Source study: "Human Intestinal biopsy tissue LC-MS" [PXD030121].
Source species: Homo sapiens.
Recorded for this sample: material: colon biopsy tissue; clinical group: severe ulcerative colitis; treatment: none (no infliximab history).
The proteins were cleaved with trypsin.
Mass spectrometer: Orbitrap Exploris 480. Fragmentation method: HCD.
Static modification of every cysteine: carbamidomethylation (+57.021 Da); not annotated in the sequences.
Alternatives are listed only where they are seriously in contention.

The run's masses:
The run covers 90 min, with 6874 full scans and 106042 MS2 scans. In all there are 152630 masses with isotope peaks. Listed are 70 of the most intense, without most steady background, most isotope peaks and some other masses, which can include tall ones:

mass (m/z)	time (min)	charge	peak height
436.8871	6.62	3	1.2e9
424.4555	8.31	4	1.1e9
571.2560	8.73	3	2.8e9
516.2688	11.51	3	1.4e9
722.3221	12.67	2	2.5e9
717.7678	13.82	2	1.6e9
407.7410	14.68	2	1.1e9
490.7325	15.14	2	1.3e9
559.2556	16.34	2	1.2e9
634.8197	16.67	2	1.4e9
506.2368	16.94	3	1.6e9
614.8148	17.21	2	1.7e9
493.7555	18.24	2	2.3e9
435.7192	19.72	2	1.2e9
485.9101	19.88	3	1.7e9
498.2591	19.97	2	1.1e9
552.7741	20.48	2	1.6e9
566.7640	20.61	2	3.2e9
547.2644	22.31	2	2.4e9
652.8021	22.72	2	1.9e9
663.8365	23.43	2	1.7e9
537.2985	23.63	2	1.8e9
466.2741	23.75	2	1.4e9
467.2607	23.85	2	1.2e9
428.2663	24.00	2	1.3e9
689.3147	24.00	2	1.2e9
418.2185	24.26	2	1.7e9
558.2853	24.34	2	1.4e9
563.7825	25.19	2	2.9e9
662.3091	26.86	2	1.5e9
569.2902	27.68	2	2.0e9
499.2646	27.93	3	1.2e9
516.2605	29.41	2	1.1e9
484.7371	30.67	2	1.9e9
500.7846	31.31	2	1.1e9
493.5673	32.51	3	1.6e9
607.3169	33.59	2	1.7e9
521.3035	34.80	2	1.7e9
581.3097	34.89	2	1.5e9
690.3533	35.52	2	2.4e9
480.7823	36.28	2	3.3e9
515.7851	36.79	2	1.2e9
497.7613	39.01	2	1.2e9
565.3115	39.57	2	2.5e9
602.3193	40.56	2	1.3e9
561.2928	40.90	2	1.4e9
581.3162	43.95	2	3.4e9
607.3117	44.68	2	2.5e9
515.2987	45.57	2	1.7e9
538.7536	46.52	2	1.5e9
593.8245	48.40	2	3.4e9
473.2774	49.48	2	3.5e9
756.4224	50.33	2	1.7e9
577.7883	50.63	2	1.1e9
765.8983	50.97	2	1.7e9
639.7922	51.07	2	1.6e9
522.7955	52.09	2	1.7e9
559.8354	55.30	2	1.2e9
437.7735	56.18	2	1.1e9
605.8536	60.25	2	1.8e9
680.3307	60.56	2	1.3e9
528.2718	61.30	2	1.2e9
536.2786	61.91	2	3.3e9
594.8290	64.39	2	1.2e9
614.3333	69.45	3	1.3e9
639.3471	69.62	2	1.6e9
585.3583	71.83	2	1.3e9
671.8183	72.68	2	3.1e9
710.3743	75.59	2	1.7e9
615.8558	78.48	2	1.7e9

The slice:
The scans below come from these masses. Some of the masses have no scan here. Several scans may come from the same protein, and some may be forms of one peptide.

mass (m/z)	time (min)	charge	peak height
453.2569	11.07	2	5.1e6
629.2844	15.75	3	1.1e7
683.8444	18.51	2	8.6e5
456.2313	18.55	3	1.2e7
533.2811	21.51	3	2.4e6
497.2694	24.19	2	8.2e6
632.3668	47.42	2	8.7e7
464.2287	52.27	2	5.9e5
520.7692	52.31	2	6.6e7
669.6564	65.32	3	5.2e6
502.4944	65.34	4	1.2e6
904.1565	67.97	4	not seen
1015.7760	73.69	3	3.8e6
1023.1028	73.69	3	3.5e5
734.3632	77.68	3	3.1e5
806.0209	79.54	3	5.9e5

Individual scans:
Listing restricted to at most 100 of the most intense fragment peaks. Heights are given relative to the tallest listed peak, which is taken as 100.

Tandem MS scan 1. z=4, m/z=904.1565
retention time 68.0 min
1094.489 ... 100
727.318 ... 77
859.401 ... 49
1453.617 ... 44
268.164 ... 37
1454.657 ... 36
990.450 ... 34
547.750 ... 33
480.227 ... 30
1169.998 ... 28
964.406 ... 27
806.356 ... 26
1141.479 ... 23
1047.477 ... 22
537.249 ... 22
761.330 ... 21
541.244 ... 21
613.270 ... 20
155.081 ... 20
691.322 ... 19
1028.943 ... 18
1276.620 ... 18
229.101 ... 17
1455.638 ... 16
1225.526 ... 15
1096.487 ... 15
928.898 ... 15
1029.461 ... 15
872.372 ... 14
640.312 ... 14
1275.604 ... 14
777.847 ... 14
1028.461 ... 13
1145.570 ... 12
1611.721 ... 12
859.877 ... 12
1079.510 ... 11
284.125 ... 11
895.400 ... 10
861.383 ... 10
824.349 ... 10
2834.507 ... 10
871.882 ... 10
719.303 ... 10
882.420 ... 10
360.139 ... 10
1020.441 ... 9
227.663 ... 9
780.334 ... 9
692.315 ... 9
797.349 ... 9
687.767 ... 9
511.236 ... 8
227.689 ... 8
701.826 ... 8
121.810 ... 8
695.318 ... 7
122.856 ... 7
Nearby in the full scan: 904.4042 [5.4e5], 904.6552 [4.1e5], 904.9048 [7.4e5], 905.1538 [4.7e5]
Assignment: ATIPGPPMGPGPAMGPEGAANMGTPMMPDNGAVHNDR (0.90)
Assigned peaks: 155.08 is b2-H2O; 229.10 is internal PM; 268.16 is b3-H2O; 284.13 is internal GPE; 360.14 is internal PMM; 480.23 is internal PGPPM; 537.25 is internal PGPPMG; 541.24 is y4; 547.75 is y10++; 613.27 is y11++; 640.31 is y5; 727.32 is y13++; 761.33 is y22+++; 777.85 is y14++; 780.33 is y23+++; 797.35 is y15-H2O++; 806.36 is y15++; 871.88 is y16++; 882.42 is y8; 928.90 is y17++; 964.41 is y18++; 1028.46 is y20++; 1094.49 is y10; 1141.48 is y22++; 1170.00 is y23++; 1225.53 is y11; 1275.60 is b14; 1453.62 is y13; 1611.72 is y15

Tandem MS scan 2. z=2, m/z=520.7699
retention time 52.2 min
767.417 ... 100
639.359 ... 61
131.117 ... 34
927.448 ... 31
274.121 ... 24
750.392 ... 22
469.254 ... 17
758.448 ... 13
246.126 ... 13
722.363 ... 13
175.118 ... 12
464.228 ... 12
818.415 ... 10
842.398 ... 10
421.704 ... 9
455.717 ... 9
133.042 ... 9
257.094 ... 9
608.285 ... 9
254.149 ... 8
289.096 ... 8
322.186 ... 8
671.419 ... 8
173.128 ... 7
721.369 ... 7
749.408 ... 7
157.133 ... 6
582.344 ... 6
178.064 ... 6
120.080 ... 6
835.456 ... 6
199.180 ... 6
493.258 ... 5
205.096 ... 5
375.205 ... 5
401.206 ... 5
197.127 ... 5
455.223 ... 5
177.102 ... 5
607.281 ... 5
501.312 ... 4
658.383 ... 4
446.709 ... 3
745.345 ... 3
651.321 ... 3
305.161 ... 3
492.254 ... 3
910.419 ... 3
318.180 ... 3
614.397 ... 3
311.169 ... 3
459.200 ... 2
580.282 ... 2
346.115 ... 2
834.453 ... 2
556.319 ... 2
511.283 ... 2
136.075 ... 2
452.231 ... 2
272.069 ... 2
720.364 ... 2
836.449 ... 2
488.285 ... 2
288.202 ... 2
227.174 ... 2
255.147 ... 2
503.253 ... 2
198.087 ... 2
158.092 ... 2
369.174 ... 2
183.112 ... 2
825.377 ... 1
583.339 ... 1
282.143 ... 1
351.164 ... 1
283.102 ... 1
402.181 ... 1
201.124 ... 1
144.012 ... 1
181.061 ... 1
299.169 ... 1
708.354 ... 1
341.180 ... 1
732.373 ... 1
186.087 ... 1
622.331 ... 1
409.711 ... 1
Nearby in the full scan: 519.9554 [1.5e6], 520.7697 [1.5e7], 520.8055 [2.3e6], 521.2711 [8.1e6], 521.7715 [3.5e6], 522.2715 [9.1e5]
Assignment: LCQGLFFR (0.99)
Assigned peaks: 120.08 is imm. F; 133.04 is imm. C(cam); 158.09 is y1-NH3; 175.12 is y1; 186.09 is internal QG; 246.13 is a2; 274.12 is b2; 289.10 is internal CQ; 299.17 is internal QGL; 305.16 is y2-NH3; 322.19 is y2; 346.12 is internal CQG; 402.18 is b3; 452.23 is y3-NH3; 455.72 is y7-NH3++; 459.20 is b4; 464.23 is y7++; 469.25 is y3; 582.34 is y4; 622.33 is y5-NH3; 639.36 is y5; 750.39 is y6-NH3; 767.42 is y6; 910.42 is y7-NH3; 927.45 is y7
Likely also present: GFLIDGYPR, 2+, precursor 519.27. Ions: 205.10 is b2; 318.18 is b3; 492.25 is y4; 607.28 is y5; 720.36 is y6

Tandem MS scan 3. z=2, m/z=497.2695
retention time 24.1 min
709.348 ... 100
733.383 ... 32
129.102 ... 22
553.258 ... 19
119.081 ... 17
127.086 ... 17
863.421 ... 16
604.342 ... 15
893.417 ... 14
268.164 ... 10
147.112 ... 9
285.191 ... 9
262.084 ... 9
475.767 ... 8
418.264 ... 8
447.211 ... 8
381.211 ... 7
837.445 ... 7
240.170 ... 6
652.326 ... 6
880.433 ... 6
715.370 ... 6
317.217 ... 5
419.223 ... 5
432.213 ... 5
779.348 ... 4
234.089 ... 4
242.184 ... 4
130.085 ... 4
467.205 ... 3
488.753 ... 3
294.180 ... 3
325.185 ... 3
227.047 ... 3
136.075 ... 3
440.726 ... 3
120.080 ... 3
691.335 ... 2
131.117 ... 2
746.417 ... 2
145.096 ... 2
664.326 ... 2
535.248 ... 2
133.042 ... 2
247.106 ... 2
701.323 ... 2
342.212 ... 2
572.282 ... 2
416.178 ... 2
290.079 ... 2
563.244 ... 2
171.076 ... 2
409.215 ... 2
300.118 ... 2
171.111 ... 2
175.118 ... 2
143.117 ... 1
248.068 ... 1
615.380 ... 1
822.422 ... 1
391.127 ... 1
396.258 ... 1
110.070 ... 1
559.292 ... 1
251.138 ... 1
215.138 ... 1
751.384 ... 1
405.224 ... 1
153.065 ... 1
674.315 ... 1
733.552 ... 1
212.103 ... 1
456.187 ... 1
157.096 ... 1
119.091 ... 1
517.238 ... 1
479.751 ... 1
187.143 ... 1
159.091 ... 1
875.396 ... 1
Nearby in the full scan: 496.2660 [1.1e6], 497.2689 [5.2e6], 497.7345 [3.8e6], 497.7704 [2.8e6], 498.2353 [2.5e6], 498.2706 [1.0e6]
Assignment: LK(carb)GVGDSFK (0.80); alternatively (carb)-LKGVGDSFK (0.10)
Localization is not certain.
Assigned peaks (first sequence): 120.08 is imm. F; 129.10 is y1-H2O; 130.09 is y1-NH3; 147.11 is y1; 157.10 is internal GV; 268.16 is b2-NH3; 285.19 is b2; 294.18 is y2; 325.19 is b3-NH3; 342.21 is b3; 381.21 is y3; 432.21 is y8-NH3++; 440.73 is y8++; 488.75 is precursor-NH3++; 535.25 is y5-H2O; 553.26 is y5; 652.33 is y6; 691.34 is y7-H2O; 709.35 is y7; 863.42 is y8-NH3

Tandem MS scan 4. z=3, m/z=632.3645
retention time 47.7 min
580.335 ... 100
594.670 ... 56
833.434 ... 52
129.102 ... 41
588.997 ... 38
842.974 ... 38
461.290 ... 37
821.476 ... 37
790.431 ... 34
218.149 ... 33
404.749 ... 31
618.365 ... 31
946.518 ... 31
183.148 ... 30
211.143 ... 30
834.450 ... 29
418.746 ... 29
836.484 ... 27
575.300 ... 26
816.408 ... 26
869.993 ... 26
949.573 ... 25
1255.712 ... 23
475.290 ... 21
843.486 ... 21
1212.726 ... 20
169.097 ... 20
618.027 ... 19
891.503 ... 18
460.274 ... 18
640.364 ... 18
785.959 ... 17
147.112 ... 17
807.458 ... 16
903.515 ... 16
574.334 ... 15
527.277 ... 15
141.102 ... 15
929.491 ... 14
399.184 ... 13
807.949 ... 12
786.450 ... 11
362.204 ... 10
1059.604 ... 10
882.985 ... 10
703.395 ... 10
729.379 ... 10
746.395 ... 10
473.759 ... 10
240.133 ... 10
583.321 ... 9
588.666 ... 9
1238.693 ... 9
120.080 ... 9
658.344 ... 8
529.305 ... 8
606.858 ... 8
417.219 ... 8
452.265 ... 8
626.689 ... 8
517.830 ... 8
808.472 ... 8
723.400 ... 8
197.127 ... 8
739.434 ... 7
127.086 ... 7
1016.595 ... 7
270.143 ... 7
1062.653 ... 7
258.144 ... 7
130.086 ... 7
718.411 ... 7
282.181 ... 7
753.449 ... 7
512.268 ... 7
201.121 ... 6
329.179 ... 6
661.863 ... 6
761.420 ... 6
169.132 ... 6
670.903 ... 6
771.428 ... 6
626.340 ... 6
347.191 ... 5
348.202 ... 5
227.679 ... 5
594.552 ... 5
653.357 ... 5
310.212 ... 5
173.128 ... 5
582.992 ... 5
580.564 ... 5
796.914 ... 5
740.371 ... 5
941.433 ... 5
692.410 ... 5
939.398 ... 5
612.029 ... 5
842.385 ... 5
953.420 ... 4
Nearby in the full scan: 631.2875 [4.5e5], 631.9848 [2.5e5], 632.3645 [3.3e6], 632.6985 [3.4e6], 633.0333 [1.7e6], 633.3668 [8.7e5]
Assignment: LPATEKPVLLSK(carb)DIEAK (0.90)
Assigned peaks: 129.10 is y1-H2O; 130.09 is y1-NH3; 141.10 is internal PA-CO; 147.11 is y1; 169.10 is internal PA; 169.13 is internal PV-CO; 183.15 is a2; 197.13 is internal PV; 201.12 is y2-NH3; 211.14 is b2; 218.15 is y2; 240.13 is internal EK-H2O; 258.14 is internal EK; 270.14 is internal PAT; 282.18 is b3; 310.21 is internal PVL; 329.18 is y3-H2O; 347.19 is y3; 399.18 is internal PATE; 417.22 is y7++; 418.75 is b8++; 460.27 is y4; 473.76 is y8++; 475.29 is b9++; 512.27 is b5; 527.28 is internal PATEK; 575.30 is y5; 594.67 is y16+++; 626.69 is precursor-NH3+++; 640.36 is b6; 692.41 is y12++; 718.41 is b13++; 729.38 is y6-NH3; 746.40 is y6; 807.46 is y14++; 816.41 is y7-NH3; 833.43 is y7; 836.48 is b8; 842.97 is y15++; 882.99 is y16-NH3++; 891.50 is y16++; 929.49 is y8-NH3; 946.52 is y8; 949.57 is b9; 1059.60 is y9; 1062.65 is b10; 1238.69 is y11-NH3; 1255.71 is y11

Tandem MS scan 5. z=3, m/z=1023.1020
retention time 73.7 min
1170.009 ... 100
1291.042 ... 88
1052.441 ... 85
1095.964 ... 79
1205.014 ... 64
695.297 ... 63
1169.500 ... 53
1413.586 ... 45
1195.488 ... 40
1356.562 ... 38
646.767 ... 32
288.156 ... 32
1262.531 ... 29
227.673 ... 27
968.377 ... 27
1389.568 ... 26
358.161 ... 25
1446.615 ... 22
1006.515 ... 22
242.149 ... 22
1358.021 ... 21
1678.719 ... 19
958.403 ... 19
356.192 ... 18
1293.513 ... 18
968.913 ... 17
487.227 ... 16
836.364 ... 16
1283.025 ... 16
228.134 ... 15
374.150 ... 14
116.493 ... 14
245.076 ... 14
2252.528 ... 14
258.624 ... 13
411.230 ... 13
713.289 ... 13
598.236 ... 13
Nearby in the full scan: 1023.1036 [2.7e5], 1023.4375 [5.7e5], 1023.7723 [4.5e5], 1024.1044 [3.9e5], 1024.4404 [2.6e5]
Assignment: unknown

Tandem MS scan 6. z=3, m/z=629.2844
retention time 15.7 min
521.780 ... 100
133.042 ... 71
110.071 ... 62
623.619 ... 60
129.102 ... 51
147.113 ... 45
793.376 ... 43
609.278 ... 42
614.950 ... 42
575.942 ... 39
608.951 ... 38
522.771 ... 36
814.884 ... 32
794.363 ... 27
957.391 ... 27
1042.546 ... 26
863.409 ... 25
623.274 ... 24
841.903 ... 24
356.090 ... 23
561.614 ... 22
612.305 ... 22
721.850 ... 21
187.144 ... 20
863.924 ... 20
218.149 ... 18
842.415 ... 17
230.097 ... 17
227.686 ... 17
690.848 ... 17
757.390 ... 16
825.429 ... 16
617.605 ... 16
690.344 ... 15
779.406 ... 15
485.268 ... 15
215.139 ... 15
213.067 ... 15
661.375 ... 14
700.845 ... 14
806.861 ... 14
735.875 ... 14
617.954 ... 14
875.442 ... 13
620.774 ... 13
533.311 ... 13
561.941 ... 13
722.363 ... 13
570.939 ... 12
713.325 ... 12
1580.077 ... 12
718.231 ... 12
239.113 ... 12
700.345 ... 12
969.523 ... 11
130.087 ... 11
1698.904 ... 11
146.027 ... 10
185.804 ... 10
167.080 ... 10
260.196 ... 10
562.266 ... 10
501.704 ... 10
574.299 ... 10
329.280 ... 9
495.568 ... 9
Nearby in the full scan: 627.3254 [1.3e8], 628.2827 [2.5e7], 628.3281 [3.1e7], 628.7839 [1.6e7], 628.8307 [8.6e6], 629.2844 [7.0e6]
Assignment: CPDACNAQHK(carb)QCLIK (0.90)
Assigned peaks: 110.07 is imm. H; 129.10 is y1-H2O; 130.09 is y1-NH3; 133.04 is a1; 147.11 is y1; 187.14 is y3++; 230.10 is a2; 260.20 is y2; 485.27 is y7++; 533.31 is y4; 575.94 is y14+++; 661.38 is y5; 718.23 is b6; 721.85 is y11++; 814.88 is y13++; 863.41 is y14++; 969.52 is y7

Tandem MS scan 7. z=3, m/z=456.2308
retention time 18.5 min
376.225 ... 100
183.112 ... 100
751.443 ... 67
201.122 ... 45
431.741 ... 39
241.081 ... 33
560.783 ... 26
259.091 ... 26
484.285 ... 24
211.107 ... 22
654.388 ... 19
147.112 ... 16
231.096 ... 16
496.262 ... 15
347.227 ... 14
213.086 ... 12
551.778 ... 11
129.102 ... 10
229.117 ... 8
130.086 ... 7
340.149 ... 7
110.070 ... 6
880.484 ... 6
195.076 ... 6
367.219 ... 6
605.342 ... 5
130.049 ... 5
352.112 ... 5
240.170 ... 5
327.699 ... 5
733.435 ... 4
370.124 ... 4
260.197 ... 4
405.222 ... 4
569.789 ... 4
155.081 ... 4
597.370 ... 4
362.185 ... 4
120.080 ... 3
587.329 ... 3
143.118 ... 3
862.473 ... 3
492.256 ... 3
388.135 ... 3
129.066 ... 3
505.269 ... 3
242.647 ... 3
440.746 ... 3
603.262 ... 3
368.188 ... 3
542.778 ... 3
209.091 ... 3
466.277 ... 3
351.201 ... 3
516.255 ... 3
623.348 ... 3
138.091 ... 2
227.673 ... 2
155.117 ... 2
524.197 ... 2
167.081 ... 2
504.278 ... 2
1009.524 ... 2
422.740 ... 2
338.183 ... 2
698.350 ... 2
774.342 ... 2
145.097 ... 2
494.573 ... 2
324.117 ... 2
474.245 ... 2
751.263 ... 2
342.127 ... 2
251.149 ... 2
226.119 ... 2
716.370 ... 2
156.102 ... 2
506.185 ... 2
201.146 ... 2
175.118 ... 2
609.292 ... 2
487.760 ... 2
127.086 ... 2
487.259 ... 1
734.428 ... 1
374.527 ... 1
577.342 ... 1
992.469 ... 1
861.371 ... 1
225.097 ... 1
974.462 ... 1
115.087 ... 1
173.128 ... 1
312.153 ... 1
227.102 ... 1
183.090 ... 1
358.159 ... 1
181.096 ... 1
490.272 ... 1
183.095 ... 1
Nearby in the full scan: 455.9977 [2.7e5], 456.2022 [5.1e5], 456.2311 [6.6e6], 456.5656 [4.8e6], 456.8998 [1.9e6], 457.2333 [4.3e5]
Assignment: EVEEEPGIHSLK (0.99)
Assigned peaks: 110.07 is imm. H; 127.09 is internal PG-CO; 129.10 is y1-H2O; 130.09 is y1-NH3; 147.11 is y1; 155.08 is internal PG; 201.12 is a2; 209.09 is internal EP-H2O; 211.11 is b2-H2O; 225.10 is internal HS; 227.10 is internal EP; 229.12 is b2; 231.10 is internal EE-CO; 241.08 is internal EE-H2O; 242.65 is y4++; 251.15 is internal IH; 259.09 is internal EE; 260.20 is y2; 327.70 is y6++; 338.18 is internal IHS; 340.15 is b3-H2O; 347.23 is y3; 358.16 is b3; 367.22 is y7-H2O++; 370.12 is internal EEE-H2O; 376.23 is y7++; 388.14 is internal EEE; 405.22 is internal PGIH; 431.74 is y8-H2O++; 440.75 is y8++; 466.28 is y4-H2O; 484.29 is y4; 492.26 is internal PGIHS; 496.26 is y9-H2O++; 505.27 is y9++; 560.78 is y10-H2O++; 569.79 is y10++; 597.37 is y5; 605.34 is internal PGIHSL; 654.39 is y6; 733.44 is y7-H2O; 751.44 is y7; 862.47 is y8-H2O; 880.48 is y8; 1009.52 is y9

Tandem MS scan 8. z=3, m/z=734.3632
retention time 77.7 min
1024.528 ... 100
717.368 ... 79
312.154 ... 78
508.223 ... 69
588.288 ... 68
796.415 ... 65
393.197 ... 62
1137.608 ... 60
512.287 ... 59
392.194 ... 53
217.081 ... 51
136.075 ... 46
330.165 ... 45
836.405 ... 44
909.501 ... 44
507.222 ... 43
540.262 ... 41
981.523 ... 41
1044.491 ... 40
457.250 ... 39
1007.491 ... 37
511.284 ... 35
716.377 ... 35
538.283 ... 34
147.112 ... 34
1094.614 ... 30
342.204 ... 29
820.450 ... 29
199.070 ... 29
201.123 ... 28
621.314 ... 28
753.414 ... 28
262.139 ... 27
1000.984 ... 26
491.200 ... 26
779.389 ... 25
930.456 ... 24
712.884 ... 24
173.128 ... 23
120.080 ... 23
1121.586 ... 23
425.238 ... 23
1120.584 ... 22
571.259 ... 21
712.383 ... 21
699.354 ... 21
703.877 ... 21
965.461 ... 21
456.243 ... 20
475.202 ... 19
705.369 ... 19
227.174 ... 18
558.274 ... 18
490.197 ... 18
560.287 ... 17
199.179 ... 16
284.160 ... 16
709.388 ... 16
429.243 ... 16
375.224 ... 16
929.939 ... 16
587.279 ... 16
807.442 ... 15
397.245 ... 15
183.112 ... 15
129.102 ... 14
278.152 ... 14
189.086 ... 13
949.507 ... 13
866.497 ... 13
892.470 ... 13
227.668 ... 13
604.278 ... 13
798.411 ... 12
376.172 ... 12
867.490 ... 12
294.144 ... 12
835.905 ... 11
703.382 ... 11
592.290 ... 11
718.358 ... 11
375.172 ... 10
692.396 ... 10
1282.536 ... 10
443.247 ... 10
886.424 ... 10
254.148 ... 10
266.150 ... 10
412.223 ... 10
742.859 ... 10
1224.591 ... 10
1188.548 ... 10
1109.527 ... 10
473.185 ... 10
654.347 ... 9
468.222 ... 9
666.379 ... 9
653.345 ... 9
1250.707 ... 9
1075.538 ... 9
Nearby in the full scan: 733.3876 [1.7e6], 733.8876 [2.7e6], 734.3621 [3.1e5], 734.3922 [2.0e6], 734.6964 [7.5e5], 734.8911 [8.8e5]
Assignment: LSAASTWLEDEGVGATTVMLK + a sodium ion in place of a proton (+21.982 Da) (site open) (0.90)
Assigned peaks: 129.10 is y1-H2O; 147.11 is y1; 173.13 is a2; 183.11 is b2-H2O; 201.12 is b2; 254.15 is b3-H2O; 412.22 is b5-H2O; 692.40 is y6; 699.35 is b7-H2O; 717.37 is b7; 742.86 is y14++; 820.45 is y8; 835.91 is y15++; 886.42 is y16++; 929.94 is y17++; 965.46 is y18++; 1000.98 is y19++; 1044.49 is y20++; 1282.54 is b12

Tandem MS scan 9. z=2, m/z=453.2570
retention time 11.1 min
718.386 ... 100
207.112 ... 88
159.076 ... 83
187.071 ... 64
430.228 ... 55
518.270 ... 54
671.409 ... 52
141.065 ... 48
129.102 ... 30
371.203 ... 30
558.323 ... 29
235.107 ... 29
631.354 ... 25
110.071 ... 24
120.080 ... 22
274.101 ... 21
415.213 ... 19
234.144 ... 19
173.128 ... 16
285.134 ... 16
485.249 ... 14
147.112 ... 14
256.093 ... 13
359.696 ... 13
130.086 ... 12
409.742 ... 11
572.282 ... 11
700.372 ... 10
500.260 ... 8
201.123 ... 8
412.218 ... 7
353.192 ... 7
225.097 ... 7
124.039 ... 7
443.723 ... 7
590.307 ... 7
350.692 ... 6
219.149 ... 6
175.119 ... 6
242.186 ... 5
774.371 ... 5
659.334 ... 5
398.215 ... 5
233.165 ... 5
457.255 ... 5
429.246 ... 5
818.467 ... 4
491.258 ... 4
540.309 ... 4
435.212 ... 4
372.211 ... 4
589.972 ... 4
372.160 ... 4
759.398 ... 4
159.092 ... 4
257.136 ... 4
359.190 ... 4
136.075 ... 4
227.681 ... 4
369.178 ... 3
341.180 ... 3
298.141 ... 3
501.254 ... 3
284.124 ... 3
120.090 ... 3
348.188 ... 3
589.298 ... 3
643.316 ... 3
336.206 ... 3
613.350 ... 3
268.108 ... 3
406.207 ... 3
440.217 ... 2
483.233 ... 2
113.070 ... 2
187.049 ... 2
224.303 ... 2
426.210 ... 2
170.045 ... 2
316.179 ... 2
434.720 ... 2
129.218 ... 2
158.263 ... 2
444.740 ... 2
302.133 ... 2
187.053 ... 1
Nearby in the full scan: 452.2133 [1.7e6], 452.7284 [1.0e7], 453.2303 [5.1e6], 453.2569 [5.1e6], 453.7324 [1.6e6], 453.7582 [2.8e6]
Assignment: SFLKPGEK (0.95)
Assigned peaks: 120.08 is imm. F; 129.10 is y1-H2O; 130.09 is y1-NH3; 147.11 is y1; 207.11 is a2; 235.11 is b2; 284.12 is internal PGE; 336.21 is y6++; 348.19 is b3; 371.20 is b7-H2O++; 409.74 is y7++; 412.22 is y4-H2O; 430.23 is y4; 444.74 is precursor-NH3++; 540.31 is y5-H2O; 558.32 is y5; 671.41 is y6; 759.40 is b7; 818.47 is y7

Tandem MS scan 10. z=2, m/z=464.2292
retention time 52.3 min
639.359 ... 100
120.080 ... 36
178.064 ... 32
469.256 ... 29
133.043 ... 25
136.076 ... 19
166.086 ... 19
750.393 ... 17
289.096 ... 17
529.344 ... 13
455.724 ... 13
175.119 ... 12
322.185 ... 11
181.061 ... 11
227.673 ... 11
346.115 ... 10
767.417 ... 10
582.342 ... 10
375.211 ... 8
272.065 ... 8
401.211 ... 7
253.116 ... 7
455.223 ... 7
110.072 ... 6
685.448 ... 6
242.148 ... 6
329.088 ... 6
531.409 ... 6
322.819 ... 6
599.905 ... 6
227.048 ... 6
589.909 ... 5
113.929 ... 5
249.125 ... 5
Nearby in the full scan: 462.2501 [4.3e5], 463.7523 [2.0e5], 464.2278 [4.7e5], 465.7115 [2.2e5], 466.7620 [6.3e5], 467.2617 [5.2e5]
Against scan 2, the neutral mass is about 113.08 Da lighter. Recurring here: that scan's y1, y2, y3, y4, y5 and y6. Moved by the same mass: that scan's b3 to 289.10 (b2 here), b4 to 346.12 (b3 here).
Assignment: CQGLFFR (0.99)
Assigned peaks: 120.08 is imm. F; 133.04 is a1; 175.12 is y1; 272.07 is b2-NH3; 289.10 is b2; 322.19 is y2; 329.09 is b3-NH3; 346.12 is b3; 455.22 is precursor-H2O++; 469.26 is y3; 582.34 is y4; 639.36 is y5; 750.39 is y6-NH3; 767.42 is y6

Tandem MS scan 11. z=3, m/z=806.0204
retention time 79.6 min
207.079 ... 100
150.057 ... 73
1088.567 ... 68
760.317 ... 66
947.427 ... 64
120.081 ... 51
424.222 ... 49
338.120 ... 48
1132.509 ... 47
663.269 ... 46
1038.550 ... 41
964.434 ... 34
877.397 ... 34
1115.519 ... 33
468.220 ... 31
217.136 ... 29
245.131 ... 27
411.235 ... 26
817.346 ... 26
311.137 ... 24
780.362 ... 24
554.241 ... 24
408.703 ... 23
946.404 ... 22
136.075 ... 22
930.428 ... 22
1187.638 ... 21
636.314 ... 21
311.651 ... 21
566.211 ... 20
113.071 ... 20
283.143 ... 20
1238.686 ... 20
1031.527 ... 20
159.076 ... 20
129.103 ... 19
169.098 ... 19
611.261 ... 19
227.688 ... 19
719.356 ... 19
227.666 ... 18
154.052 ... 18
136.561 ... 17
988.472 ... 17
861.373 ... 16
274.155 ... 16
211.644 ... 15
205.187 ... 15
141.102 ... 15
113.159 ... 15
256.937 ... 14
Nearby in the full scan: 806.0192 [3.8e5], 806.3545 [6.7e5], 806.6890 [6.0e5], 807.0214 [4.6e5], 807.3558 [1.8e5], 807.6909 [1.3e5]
Assignment: GAINMGDAFSPAPAGNQGPPPMMGM (0.90)
Assigned peaks: 120.08 is imm. F; 150.06 is y1; 207.08 is y2; 338.12 is y3; 468.22 is internal PAGNQ; 566.21 is y5; 663.27 is y6; 760.32 is y7; 817.35 is y8; 877.40 is b9; 946.40 is b10-H2O; 964.43 is b10; 1132.51 is b12

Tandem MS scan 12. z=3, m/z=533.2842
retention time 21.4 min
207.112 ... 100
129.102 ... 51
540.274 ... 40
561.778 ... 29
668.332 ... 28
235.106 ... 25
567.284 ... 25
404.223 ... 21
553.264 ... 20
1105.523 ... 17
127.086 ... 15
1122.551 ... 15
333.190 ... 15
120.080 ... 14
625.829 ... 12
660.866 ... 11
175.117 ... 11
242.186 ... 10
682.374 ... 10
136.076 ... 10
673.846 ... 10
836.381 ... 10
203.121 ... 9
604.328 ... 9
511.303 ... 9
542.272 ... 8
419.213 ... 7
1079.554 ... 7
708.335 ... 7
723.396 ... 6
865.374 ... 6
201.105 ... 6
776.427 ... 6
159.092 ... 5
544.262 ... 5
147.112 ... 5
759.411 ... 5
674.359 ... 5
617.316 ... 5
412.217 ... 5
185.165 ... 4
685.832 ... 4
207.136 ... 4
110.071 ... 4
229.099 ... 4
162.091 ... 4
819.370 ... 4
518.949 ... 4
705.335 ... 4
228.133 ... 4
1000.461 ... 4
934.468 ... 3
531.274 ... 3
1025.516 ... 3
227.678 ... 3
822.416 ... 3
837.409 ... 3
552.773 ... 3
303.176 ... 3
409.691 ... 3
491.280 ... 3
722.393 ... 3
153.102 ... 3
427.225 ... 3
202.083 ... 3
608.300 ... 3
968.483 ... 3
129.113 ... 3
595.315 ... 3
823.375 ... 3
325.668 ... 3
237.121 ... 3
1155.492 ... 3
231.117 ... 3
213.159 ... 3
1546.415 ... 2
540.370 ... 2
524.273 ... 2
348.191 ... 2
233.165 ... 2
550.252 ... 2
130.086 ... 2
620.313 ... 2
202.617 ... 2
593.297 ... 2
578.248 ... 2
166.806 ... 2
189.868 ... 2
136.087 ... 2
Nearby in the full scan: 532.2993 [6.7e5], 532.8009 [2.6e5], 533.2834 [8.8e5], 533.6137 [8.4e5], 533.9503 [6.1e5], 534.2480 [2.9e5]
Relative to scan 9, the neutral mass is about 692.33 Da heavier. Shared peaks include scan 9's b2, b3 and b7. Moved by the same mass, divided by the ion's charge: that scan's y4 to 1122.55 (y9 here), y6++ to 682.37 (y11++ here).
Assignment: SFLKPGEK(carb)TYTQR (0.90)
Assigned peaks: 120.08 is imm. F; 129.11 is imm. R; 136.08 is imm. Y; 175.12 is y1; 202.62 is y3++; 207.11 is a2; 235.11 is b2; 242.19 is internal LK; 303.18 is y2; 325.67 is y5-H2O++; 348.19 is b3; 404.22 is y3; 412.22 is internal KPGE; 550.25 is y4-NH3; 552.77 is y9-H2O++; 553.26 is y9-NH3++; 561.78 is y9++; 567.28 is y4; 617.32 is y10-NH3++; 625.83 is y10++; 668.33 is y5; 673.85 is y11-NH3++; 682.37 is y11++; 759.41 is b7; 822.42 is y6-NH3; 968.48 is y7; 1025.52 is y8; 1105.52 is y9-NH3; 1122.55 is y9

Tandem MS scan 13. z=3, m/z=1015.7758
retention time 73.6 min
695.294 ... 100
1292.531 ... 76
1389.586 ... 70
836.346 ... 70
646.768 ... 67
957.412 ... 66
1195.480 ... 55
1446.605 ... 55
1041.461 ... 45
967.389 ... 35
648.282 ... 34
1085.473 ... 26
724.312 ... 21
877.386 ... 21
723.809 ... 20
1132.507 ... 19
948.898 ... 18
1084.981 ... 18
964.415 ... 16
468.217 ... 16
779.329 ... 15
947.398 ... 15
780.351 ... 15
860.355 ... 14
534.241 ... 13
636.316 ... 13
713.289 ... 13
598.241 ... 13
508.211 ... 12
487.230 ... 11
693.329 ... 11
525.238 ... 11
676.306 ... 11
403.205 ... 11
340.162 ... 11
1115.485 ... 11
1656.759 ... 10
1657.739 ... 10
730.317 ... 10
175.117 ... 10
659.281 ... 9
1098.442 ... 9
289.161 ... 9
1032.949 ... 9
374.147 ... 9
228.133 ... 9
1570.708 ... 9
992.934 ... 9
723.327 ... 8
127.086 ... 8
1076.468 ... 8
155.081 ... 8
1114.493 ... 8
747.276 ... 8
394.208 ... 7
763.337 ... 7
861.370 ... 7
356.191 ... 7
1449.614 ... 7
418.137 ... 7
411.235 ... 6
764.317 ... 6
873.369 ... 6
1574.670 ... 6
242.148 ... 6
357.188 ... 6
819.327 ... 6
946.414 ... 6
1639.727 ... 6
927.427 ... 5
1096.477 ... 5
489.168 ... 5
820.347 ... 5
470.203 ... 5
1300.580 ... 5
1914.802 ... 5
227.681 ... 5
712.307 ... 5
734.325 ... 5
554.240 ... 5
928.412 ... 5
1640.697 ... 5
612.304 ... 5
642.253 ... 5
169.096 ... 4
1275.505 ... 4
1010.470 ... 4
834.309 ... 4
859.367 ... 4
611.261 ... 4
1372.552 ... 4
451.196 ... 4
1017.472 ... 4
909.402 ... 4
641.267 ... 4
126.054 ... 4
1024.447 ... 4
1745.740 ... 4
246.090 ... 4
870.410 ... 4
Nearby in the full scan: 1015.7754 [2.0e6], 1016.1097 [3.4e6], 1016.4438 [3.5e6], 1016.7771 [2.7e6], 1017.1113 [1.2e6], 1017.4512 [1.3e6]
Against scan 11, this peptide measures about 629.27 Da heavier. The peaks in common include scan 11's b9, b10 and b12. Shifted by that mass: that scan's y1 to 779.33 (y6 here), y2 to 836.35 (y7 here), y3 to 967.39 (y8 here), y5 to 1195.48 (y10 here), y6 to 1292.53 (y11 here).
Assignment: GAINMGDAFSPAPAGNQGPPPMMGMNMNNR (0.99)
Assigned peaks: 127.09 is internal GP-CO; 155.08 is internal GP; 169.10 is internal PA; 175.12 is y1; 228.13 is internal IN; 242.15 is b3; 246.09 is internal NM; 289.16 is y2; 340.16 is internal PAGN; 356.19 is b4; 394.21 is internal PAPAG; 403.21 is y3; 418.14 is internal NMGD; 468.22 is internal PAGNQ; 470.20 is b5-NH3; 487.23 is b5; 525.24 is internal PAGNQG; 534.24 is y4; 598.24 is y10++; 641.27 is b7-H2O; 642.25 is b7-NH3; 646.77 is y11++; 648.28 is y5; 659.28 is b7; 695.29 is y12++; 712.31 is b8-H2O; 713.29 is b8-NH3; 723.81 is y13++; 724.31 is y13++ iso1; 730.32 is b8; 779.33 is y6; 819.33 is y7-NH3; 836.35 is y7; 859.37 is b9-H2O; 860.36 is b9-NH3; 873.37 is y16++; 877.39 is b9; 946.41 is b10-H2O; 947.40 is b10-NH3; 948.90 is y18-NH3++; 957.41 is y18++; 964.42 is b10; 967.39 is y8; 992.93 is y19++; 1032.95 is y20-NH3++; 1041.46 is y20++; 1076.47 is y21-NH3++; 1084.98 is y21++; 1085.47 is y21++ iso1; 1098.44 is y9; 1114.49 is b12-H2O; 1115.49 is b12-NH3; 1132.51 is b12; 1195.48 is y10; 1275.51 is y11-NH3; 1292.53 is y11; 1300.58 is b14; 1372.55 is y12-NH3; 1389.59 is y12; 1446.61 is y13; 1574.67 is y14; 1639.73 is b18-NH3; 1656.76 is b18; 1745.74 is y16

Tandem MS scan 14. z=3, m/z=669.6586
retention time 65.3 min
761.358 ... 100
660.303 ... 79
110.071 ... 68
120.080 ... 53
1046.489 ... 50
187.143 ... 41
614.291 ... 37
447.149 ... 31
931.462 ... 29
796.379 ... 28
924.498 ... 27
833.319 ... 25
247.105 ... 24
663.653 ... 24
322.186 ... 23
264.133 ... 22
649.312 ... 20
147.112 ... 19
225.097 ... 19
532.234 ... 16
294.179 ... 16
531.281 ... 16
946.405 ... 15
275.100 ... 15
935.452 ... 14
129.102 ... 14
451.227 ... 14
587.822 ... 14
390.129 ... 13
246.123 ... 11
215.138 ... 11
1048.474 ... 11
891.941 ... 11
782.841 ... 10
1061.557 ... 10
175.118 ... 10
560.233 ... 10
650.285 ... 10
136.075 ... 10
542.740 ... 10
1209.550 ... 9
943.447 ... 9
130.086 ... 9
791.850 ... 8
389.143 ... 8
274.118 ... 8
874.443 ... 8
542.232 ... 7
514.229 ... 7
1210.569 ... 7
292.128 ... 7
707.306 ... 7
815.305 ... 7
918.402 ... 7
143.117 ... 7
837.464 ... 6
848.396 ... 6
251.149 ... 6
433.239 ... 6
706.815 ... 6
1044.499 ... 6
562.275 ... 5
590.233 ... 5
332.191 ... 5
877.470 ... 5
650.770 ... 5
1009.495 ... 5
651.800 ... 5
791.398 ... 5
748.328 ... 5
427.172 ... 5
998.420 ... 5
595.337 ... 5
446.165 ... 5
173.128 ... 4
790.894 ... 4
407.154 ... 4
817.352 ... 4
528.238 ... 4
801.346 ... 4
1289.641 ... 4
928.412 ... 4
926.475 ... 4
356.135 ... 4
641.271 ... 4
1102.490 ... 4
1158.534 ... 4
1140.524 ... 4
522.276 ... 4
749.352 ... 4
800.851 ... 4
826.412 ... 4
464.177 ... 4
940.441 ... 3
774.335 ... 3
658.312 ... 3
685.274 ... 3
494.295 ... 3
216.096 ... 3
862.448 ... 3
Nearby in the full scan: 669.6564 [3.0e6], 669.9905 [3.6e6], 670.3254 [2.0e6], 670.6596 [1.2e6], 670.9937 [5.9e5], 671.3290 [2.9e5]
Assignment: HSMAYQDLHSEITSLFK (0.99)
Assigned peaks: 110.07 is imm. H; 120.08 is imm. F; 129.10 is y1-H2O; 130.09 is y1-NH3; 136.08 is imm. Y; 147.11 is y1; 225.10 is b2; 294.18 is y2; 356.14 is b3; 427.17 is b4; 494.30 is y4; 522.28 is y9-H2O++; 531.28 is y9++; 542.23 is b9++; 587.82 is y10++; 590.23 is b5; 595.34 is y5; 641.27 is b11-H2O++; 663.65 is precursor-H2O+++; 706.82 is b12++; 748.33 is b13-H2O++; 790.89 is y13++; 791.40 is y13++ iso1; 791.85 is b14-H2O++; 800.85 is b14++; 801.35 is b14++ iso1; 815.31 is b7-H2O; 826.41 is y14++; 833.32 is b7; 837.46 is y7; 848.40 is b15-H2O++; 891.94 is y15++; 918.40 is a8; 924.50 is y8; 935.45 is y16++; 946.41 is b8; 1061.56 is y9
Likely also present: QYDGIFYEFR, 2+, precursor 669.31. Ions: 175.12 is y1; 292.13 is b2; 322.19 is y2; 407.15 is b3; 451.23 is y3; 464.18 is b4; 614.29 is y4; 761.36 is y5; 874.44 is y6; 931.46 is y7; 1046.49 is y8; 1209.55 is y9

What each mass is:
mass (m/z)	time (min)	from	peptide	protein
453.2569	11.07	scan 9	SFLKPGEK	PSPC1
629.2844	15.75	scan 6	CPDACNAQHK(carb)QCLIK	MUC13
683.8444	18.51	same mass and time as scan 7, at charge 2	EVEEEPGIHSLK	HYOU1
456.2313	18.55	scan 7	EVEEEPGIHSLK	HYOU1
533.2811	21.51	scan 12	SFLKPGEK(carb)TYTQR	PSPC1
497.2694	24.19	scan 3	LK(carb)GVGDSFK (site uncertain)	HYOU1
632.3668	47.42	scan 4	LPATEKPVLLSK(carb)DIEAK	HYOU1
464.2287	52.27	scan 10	CQGLFFR	HYOU1
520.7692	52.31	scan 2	LCQGLFFR	HYOU1
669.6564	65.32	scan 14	HSMAYQDLHSEITSLFK	MUC13
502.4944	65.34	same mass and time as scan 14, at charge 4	HSMAYQDLHSEITSLFK	MUC13
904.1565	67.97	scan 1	ATIPGPPMGPGPAMGPEGAANMGTPMMPDNGAVHNDR	PSPC1
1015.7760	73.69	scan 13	GAINMGDAFSPAPAGNQGPPPMMGMNMNNR	PSPC1
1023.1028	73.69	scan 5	unassigned	-
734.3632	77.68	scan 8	LSAASTWLEDEGVGATTVMLK with a sodium ion in place of a proton (+21.982 Da) (unlocalised)	HYOU1
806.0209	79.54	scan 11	GAINMGDAFSPAPAGNQGPPPMMGM	PSPC1

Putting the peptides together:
- Scans 1, 9, 11, 12 and 13: 5 peptides of Paraspeckle component 1 (PSPC1, Q8WXF1). These scans cover residues 69-81 and 400-466 of its 523 residues.
- Scans 2, 3, 4, 7, 8 and 10: 6 peptides of Hypoxia up-regulated protein 1 (HYOU1, Q9Y4L1). These scans cover residues 452-463, 521-529, 775-795, 804-811 and 878-894 of its 999 residues.
- Scans 6 and 14: 2 peptides of Mucin-13 (MUC13, Q9H3R2). These scans cover residues 234-250 and 367-381 of its 512 residues.